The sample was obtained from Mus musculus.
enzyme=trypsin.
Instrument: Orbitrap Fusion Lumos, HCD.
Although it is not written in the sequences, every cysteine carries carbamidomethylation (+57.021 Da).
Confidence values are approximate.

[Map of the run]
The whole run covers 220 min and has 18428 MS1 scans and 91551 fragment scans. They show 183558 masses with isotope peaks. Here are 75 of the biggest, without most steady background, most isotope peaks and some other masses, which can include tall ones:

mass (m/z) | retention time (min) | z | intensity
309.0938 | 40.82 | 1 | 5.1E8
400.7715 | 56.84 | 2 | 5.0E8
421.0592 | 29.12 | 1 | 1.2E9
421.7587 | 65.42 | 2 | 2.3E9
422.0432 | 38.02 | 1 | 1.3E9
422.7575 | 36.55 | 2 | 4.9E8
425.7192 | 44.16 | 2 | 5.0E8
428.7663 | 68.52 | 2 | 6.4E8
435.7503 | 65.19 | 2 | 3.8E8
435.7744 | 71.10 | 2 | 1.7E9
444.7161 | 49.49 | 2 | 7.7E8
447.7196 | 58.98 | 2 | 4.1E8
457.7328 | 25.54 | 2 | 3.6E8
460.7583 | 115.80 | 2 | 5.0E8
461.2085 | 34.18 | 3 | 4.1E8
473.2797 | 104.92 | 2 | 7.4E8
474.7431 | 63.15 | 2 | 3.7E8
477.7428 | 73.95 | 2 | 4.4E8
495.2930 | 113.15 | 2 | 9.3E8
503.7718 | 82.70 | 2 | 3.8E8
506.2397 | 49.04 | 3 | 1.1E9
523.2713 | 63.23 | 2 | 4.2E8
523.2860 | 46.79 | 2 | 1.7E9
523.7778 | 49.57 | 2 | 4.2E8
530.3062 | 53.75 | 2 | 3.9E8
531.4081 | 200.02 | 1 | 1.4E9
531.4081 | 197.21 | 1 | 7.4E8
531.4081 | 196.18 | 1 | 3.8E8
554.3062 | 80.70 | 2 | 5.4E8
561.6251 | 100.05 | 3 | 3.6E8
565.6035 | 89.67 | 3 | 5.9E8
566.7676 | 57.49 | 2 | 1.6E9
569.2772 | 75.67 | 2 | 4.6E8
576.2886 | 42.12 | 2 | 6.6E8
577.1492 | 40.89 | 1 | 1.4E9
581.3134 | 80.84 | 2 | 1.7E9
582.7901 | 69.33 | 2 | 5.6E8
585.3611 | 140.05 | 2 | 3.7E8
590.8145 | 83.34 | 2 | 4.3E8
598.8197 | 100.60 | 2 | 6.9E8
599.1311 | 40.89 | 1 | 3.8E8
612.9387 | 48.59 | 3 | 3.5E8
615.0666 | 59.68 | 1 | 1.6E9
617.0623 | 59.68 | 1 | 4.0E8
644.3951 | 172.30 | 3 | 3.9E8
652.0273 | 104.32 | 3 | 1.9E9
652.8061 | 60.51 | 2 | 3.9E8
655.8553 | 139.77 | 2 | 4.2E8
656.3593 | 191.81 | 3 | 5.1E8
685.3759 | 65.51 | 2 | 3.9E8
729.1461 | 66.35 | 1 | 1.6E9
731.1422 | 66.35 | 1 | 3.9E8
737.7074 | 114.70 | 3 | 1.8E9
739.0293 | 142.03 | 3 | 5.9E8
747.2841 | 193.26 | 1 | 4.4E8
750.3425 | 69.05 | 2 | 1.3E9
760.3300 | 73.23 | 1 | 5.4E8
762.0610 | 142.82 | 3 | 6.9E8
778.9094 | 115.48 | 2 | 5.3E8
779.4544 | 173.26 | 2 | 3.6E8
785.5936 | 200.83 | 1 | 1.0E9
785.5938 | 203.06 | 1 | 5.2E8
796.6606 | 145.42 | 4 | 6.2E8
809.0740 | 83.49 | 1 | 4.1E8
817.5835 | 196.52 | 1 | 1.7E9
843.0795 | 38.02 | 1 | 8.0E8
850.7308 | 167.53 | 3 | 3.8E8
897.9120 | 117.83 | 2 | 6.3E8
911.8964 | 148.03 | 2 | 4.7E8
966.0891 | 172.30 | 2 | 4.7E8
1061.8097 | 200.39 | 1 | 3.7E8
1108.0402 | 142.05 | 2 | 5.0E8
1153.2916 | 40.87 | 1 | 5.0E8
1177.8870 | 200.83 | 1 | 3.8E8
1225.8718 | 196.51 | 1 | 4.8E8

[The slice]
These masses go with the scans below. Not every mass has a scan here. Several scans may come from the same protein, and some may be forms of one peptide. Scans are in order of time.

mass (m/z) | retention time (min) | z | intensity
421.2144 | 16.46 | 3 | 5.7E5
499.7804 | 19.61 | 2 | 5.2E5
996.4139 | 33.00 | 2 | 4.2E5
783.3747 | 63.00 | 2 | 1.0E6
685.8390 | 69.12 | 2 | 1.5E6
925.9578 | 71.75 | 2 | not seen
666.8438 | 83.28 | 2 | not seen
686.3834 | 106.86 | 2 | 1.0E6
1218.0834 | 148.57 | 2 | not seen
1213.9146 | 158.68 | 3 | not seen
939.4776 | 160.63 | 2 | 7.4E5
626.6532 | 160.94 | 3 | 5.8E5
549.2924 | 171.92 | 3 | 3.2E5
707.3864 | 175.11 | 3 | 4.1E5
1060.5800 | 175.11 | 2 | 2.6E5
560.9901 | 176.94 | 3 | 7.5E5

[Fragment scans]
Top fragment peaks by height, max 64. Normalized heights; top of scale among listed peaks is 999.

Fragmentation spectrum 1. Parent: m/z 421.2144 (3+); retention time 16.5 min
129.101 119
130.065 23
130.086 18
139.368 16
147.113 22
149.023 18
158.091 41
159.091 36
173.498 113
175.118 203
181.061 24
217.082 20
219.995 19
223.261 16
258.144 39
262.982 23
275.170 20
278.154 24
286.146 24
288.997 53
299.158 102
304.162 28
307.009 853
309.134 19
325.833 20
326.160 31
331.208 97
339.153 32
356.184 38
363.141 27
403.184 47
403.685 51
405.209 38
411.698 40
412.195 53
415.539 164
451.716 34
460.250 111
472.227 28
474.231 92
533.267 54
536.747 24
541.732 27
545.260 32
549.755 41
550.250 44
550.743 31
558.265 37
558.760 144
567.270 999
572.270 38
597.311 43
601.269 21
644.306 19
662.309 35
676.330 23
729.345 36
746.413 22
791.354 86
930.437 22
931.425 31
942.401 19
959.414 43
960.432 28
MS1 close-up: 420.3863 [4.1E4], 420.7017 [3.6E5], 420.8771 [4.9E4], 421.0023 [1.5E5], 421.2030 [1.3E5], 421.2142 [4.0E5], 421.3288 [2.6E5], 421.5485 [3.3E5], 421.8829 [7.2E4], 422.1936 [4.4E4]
Leading candidate: KWREEQTER
How sure: 99%
Peaks accounted for:
y1+ 175.118
y2+ 304.162
y3+ 405.209
y4+ 533.267
y5+ 662.309
y6+ 791.354
y7++ 474.231
y8++ 567.270
b2++ 158.091
y5-H2O+ 644.306
y7-NH3+ 930.437
y8-H2O++ 558.265
y8-NH3++ 558.760
b5-H2O++ 356.184
prec-NH3+++ 415.539
internal WRE 472.227
internal WREE 601.269
imm. W 159.091

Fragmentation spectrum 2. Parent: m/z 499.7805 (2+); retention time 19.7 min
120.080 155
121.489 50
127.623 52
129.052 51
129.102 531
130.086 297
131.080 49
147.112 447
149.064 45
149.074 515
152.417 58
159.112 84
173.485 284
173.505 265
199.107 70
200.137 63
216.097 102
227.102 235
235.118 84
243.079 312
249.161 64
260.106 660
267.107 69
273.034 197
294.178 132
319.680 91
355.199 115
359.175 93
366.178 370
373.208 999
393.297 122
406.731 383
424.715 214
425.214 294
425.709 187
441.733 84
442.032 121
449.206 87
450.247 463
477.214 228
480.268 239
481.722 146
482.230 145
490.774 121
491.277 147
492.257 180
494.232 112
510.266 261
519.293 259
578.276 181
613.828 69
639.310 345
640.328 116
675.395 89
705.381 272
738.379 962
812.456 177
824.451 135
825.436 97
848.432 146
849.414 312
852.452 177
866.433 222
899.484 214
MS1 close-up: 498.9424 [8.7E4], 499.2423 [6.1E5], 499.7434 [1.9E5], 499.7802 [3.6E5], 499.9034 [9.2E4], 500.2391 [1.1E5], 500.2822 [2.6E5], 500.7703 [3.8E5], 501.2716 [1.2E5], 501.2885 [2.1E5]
Leading candidate: VSHRPGAFK
How sure: 99%
Peaks accounted for:
y1+ 147.112
y2+ 294.178
y5+ 519.293
y6+ 675.395
y7+ 812.456
y7++ 406.731
y8+ 899.484
y8++ 450.247
b4+ 480.268
b7+ 705.381
b8+ 852.452
y1-H2O+ 129.102
y1-NH3+ 130.086
y8-NH3++ 441.733
a2+ 159.112
a8+ 824.451
prec-H2O++ 490.774
imm. F 120.080
prec-H2O++ isotope 491.277

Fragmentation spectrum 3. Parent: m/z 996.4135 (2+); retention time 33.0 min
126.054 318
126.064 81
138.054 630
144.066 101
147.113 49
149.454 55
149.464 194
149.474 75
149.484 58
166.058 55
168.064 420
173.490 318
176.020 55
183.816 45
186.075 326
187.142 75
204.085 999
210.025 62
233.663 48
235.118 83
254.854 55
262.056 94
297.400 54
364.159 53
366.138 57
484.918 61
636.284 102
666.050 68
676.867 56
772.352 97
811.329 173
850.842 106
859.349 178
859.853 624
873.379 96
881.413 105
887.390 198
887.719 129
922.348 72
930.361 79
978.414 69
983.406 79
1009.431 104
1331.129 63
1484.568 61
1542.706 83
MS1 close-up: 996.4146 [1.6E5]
Leading candidate: unidentified

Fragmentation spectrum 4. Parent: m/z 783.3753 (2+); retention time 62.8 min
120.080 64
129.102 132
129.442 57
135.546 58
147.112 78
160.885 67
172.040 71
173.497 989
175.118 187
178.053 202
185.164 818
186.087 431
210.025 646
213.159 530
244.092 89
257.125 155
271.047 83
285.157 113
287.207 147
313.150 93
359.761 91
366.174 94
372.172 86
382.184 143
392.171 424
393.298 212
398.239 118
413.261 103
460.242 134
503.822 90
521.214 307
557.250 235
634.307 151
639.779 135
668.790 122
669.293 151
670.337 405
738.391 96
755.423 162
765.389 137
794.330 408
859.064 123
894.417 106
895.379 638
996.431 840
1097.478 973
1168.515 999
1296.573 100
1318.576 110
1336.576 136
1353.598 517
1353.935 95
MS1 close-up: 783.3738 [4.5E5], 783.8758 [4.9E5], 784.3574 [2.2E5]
Leading candidate: LVGQATTTCLEGCR
How sure: 99%
Peaks accounted for:
y1+ 175.118
y3+ 392.171
y4+ 521.214
y5+ 634.307
y6+ 794.330
y7+ 895.379
y8+ 996.431
y9+ 1097.478
y10+ 1168.515
y11+ 1296.573
y12+ 1353.598
b2+ 213.159
b4+ 398.239
y11-H2O++ 639.779
y12-NH3+ 1336.576
y12-NH3++ 668.790
a2+ 185.164
internal GQ 186.087
internal GQA 257.125
internal VGQ 285.157
y12-NH3++ isotope 669.293

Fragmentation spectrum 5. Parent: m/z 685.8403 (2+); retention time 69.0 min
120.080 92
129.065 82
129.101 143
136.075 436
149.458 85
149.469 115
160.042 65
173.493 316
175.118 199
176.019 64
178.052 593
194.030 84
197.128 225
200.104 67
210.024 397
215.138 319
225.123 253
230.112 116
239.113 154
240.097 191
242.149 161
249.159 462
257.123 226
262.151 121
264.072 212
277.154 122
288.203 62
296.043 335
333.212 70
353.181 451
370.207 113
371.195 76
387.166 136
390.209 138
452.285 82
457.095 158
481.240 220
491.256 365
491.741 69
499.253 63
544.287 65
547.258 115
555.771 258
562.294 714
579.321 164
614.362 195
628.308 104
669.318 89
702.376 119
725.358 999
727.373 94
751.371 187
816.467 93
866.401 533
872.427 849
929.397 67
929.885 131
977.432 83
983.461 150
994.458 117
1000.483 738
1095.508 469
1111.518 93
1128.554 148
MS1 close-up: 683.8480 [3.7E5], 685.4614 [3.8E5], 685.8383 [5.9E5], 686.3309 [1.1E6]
Leading candidate: ELQQFYATQSR
How sure: 99%
Peaks accounted for:
y1+ 175.118
y2+ 262.151
y3+ 390.209
y4+ 491.256
y5+ 562.294
y6+ 725.358
y7+ 872.427
y8+ 1000.483
b3+ 371.195
b4+ 499.253
y5-H2O+ 544.287
y8-NH3+ 983.461
y8-H2O++ 491.741
y9-NH3+ 1111.518
y9-H2O++ 555.771
b2-H2O+ 225.123
b3-H2O+ 353.181
b4-H2O+ 481.240
b5-H2O+ 628.308
a2+ 215.138
internal TQ 230.112
internal LQ 242.149
internal QQ 257.123
internal LQQ 370.207
imm. F 120.080
imm. Y 136.075

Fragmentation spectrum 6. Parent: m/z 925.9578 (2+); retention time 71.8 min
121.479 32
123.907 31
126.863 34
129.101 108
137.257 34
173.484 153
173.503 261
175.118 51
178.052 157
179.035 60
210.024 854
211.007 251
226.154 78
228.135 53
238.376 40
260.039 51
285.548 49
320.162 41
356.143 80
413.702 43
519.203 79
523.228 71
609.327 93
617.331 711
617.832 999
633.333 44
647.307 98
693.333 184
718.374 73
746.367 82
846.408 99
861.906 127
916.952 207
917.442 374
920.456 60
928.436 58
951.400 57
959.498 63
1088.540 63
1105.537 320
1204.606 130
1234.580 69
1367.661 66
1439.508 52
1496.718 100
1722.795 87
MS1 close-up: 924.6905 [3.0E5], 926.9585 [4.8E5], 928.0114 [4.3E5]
Leading candidate: KPEEYVGQNIGLSTCR
How sure: 99%
Peaks accounted for:
y1+ 175.118
y4+ 523.228
y6+ 693.333
y8+ 920.456
y10+ 1105.537
y11+ 1204.606
y12+ 1367.661
y13+ 1496.718
y15+ 1722.795
y15++ 861.906
b2+ 226.154
b5+ 647.307
b6+ 746.367
a6+ 718.374
prec-H2O++ 916.952
prec-NH3++ 917.442
internal YVG 320.162
internal PEE 356.143
internal PEEY 519.203

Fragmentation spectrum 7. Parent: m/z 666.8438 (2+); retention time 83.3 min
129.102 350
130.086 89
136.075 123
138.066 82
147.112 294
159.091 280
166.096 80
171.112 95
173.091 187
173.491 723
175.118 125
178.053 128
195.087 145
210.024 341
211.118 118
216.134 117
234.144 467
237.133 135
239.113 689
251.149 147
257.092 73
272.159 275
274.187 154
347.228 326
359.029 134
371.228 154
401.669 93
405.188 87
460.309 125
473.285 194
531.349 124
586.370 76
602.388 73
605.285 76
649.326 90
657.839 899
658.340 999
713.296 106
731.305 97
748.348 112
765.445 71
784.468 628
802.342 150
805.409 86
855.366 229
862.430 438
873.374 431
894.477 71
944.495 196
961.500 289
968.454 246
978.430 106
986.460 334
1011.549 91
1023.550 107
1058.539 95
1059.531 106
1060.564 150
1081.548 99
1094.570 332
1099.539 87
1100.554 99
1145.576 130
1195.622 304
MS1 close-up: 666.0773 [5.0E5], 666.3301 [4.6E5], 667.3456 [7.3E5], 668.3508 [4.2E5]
Leading candidate: HTAEEYAALLSK
How sure: 99%
Peaks accounted for:
y1+ 147.112
y2+ 234.144
y3+ 347.228
y4+ 460.309
y5+ 531.349
y6+ 602.388
y7+ 765.445
y8+ 894.477
y9+ 1023.550
y10+ 1094.570
y11+ 1195.622
b2+ 239.113
b6+ 731.305
b7+ 802.342
b7++ 401.669
b8+ 873.374
b9+ 986.460
b10+ 1099.539
y1-H2O+ 129.102
y1-NH3+ 130.086
y2-H2O+ 216.134
b6-H2O+ 713.296
b8-H2O+ 855.366
b9-H2O+ 968.454
b10-H2O+ 1081.548
a2+ 211.118
prec-H2O++ 657.839
prec-NH3++ 658.340
internal TA 173.091
imm. Y 136.075

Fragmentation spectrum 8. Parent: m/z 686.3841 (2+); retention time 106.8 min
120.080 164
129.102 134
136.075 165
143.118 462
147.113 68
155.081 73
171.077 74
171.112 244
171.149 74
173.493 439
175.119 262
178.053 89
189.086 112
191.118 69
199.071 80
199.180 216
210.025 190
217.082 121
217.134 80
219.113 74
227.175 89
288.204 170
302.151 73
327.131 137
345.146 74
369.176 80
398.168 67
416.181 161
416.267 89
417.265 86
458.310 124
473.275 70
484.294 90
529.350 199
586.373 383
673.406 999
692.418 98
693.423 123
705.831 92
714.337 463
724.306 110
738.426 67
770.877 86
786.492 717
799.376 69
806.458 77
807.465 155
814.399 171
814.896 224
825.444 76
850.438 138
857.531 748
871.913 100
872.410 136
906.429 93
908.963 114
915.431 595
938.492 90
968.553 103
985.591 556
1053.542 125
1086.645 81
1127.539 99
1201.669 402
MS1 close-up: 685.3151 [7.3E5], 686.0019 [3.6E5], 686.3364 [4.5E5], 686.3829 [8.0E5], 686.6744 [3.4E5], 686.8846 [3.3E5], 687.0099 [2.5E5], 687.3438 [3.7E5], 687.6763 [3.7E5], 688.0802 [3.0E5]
Leading candidate: KQEEVSAAIIQR
How sure: 90%
Peaks accounted for:
y1+ 175.119
y3+ 416.267
y4+ 529.350
y8+ 857.531
y9-H2O+ 968.553
b3-NH3+ 369.176
b9-H2O+ 938.492

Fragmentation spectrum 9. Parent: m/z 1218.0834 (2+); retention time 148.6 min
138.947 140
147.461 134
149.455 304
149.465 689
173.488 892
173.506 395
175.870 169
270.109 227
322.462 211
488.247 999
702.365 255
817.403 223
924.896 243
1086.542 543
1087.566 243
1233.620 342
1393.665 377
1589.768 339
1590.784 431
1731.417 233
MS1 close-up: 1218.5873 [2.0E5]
Leading candidate: LYGPDGLEPVCFPTADTIPSER via the M+1 peak
How sure: 90%
Peaks accounted for:
y4+ 488.247
y6+ 702.365
y7+ 817.403
y10+ 1086.542
y11+ 1233.620
y12+ 1393.665
y14+ 1589.768
internal GPD 270.109
y14+ isotope 1590.784

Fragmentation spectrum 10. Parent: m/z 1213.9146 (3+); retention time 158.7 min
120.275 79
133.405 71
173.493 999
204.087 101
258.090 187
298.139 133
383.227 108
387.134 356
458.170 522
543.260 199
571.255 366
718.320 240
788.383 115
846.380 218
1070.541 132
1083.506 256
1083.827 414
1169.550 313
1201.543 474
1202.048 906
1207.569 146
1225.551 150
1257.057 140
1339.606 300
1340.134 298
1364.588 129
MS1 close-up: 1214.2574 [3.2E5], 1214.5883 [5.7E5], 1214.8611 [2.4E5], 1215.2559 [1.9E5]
Leading candidate: no reliable match

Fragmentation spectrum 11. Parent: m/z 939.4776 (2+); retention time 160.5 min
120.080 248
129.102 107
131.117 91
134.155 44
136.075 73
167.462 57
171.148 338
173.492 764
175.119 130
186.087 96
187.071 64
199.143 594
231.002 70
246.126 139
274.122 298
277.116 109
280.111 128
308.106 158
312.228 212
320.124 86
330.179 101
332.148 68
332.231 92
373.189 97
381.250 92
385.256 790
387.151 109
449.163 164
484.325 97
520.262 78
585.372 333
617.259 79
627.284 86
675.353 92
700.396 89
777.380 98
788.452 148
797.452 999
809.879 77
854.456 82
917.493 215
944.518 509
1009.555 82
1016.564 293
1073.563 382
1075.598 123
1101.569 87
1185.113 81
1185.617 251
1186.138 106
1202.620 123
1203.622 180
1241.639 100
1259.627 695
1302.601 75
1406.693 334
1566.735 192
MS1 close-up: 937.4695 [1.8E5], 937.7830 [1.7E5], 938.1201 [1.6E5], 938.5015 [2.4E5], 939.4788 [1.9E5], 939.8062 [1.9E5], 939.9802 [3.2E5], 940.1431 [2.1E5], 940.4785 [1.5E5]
Leading candidate: VVLCFGEEFPDTVPLR
How sure: 99%
Peaks accounted for:
y1+ 175.119
y3+ 385.256
y4+ 484.325
y5+ 585.372
y6+ 700.396
y7+ 797.452
y8+ 944.518
y9+ 1073.563
y11+ 1259.627
y12+ 1406.693
y13+ 1566.735
b2+ 199.143
b3+ 312.228
a2+ 171.148
internal GE 187.071
internal LC-CO 246.126
internal LC 274.122
internal CF-CO 280.111
internal CF 308.106
internal VLC 373.189
internal VLCF 520.262
imm. F 120.080

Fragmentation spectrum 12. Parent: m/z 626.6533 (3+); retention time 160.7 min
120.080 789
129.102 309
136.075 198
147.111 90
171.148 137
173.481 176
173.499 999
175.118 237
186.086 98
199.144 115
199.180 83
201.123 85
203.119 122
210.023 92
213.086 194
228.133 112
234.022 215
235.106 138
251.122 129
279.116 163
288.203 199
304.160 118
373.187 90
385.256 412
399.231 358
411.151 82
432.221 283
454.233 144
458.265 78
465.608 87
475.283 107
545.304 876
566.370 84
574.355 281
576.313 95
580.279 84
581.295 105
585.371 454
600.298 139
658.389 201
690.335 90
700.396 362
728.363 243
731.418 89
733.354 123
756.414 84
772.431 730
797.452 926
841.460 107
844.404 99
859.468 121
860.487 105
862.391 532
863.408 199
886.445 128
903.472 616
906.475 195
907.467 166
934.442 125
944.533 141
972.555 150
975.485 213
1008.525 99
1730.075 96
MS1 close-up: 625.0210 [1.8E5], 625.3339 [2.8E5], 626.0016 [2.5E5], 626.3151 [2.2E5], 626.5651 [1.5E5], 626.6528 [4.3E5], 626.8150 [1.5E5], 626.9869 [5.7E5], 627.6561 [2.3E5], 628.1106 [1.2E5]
The same neutral mass as scan 11, in a different charge state and at about the same time. Recurring here: scan 11's b2+, y1+, y3+, y5+, y6+, y7+ and y8+.
Leading candidate: VVLCFGEEFPDTVPLR
How sure: 99%
Peaks accounted for:
y1+ 175.118
y2+ 288.203
y3+ 385.256
y5+ 585.371
y6+ 700.396
y7+ 797.452
y7++ 399.231
y8+ 944.533
b2+ 199.144
b8+ 934.442
a2+ 171.148
internal VLC 373.187
imm. F 120.080
Looks chimeric with: DFKVDQEIMNIIQER/3 at m/z 626.65, with y2+ 304.160, y3+ 432.221, y4+ 545.304, y5+ 658.389, b6+ 733.354, y6+ 772.431, b7+ 862.391, y7+ 903.472

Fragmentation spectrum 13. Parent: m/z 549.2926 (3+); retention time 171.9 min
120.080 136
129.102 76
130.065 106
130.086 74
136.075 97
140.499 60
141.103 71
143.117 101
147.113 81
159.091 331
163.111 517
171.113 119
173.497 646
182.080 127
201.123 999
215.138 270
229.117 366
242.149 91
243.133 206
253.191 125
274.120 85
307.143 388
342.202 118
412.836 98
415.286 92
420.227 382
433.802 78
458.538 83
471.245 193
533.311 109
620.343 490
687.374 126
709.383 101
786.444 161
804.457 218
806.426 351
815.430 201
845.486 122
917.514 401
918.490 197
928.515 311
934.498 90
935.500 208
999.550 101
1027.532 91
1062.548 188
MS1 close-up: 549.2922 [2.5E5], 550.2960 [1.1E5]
Leading candidate: DILEIGAQWSILCK
How sure: 99%
Peaks accounted for:
y1+ 147.113
y2+ 307.143
y3+ 420.227
y4+ 533.311
y5+ 620.343
y6+ 806.426
y7+ 934.498
y9+ 1062.548
y12++ 709.383
b2+ 229.117
b3+ 342.202
b4+ 471.245
y1-H2O+ 129.102
y1-NH3+ 130.086
a2+ 201.123
internal IG-CO 143.117
internal IG 171.113
internal LE-CO 215.138
internal IGA 242.149
internal LE 243.133
internal WS 274.120
imm. W 159.091

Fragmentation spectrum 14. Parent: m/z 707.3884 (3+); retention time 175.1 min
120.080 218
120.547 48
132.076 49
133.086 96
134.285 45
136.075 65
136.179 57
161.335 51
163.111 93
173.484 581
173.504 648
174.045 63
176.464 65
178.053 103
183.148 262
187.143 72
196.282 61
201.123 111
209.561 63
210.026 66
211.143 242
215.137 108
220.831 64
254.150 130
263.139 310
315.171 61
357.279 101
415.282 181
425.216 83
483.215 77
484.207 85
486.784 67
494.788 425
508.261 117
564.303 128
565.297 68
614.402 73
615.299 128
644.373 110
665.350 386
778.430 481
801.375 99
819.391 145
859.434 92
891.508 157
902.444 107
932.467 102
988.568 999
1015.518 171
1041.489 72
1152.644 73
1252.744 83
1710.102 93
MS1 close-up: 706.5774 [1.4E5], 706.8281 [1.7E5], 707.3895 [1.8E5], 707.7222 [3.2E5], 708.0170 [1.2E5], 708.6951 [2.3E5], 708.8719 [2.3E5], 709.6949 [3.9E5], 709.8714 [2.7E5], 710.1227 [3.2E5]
Leading candidate: LTGEDVFGITVPLITSTTGAK
How sure: 90%
Peaks accounted for:
y6+ 564.303
y7+ 665.350
y8+ 778.430
y9+ 891.508
y10+ 988.568
y10++ 494.788
b2+ 215.137
b6+ 615.299
b8+ 819.391
b9+ 932.467
y2-NH3+ 201.123
b3-H2O+ 254.150
b8-H2O+ 801.375
b10-H2O+ 1015.518
a2+ 187.143
internal PL-CO 183.148
internal PL 211.143
imm. F 120.080

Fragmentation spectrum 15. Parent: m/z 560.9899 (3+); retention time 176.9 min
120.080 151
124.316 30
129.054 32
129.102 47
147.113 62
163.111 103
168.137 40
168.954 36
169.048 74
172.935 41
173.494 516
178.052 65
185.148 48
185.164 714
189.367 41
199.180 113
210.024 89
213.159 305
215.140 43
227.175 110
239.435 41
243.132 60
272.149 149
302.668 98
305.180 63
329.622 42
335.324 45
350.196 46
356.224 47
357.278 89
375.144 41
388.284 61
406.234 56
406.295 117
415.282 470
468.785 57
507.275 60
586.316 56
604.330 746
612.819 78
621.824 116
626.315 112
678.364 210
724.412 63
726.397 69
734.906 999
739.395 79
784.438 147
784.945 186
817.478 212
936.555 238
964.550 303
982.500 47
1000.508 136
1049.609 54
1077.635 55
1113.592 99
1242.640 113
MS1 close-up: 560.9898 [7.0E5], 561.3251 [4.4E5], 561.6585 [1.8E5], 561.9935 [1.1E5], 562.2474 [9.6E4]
Leading candidate: no confident match

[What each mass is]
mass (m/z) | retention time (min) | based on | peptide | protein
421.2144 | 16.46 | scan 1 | KWREEQTER | Clta
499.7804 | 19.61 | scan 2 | VSHRPGAFK | Mydgf
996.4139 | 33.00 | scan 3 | unassigned | -
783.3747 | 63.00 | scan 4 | LVGQATTTCLEGCR | Irf8
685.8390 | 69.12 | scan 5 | ELQQFYATQSR | Irf8
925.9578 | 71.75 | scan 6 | KPEEYVGQNIGLSTCR | Nmral1
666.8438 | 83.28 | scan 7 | HTAEEYAALLSK | Nmral1
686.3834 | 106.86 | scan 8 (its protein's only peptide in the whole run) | KQEEVSAAIIQR | Scn3a (rests on one peptide)
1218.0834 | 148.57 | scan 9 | LYGPDGLEPVCFPTADTIPSER via the M+1 peak | Irf8
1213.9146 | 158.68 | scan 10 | unassigned | -
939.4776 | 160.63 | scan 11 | VVLCFGEEFPDTVPLR | Irf8
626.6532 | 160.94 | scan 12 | VVLCFGEEFPDTVPLR | Irf8
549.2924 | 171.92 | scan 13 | DILEIGAQWSILCK | Psmd8
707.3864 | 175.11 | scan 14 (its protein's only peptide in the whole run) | LTGEDVFGITVPLITSTTGAK | Yars2 (rests on one peptide)
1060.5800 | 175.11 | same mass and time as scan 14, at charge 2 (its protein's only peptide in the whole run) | LTGEDVFGITVPLITSTTGAK | Yars2 (rests on one peptide)
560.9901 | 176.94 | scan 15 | unassigned | -

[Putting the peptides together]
- Scans 4, 5, 9, 11 and 12: 4 peptides of Interferon regulatory factor 8 (Irf8, P23611). These scans cover residues 215-228, 239-260, 328-338 and 344-359 of its 424 residues.
- Scans 6 and 7: 2 peptides of NmrA-like family domain-containing protein 1 (Nmral1, Q8K2T1). These scans cover residues 213-240 of its 309 residues.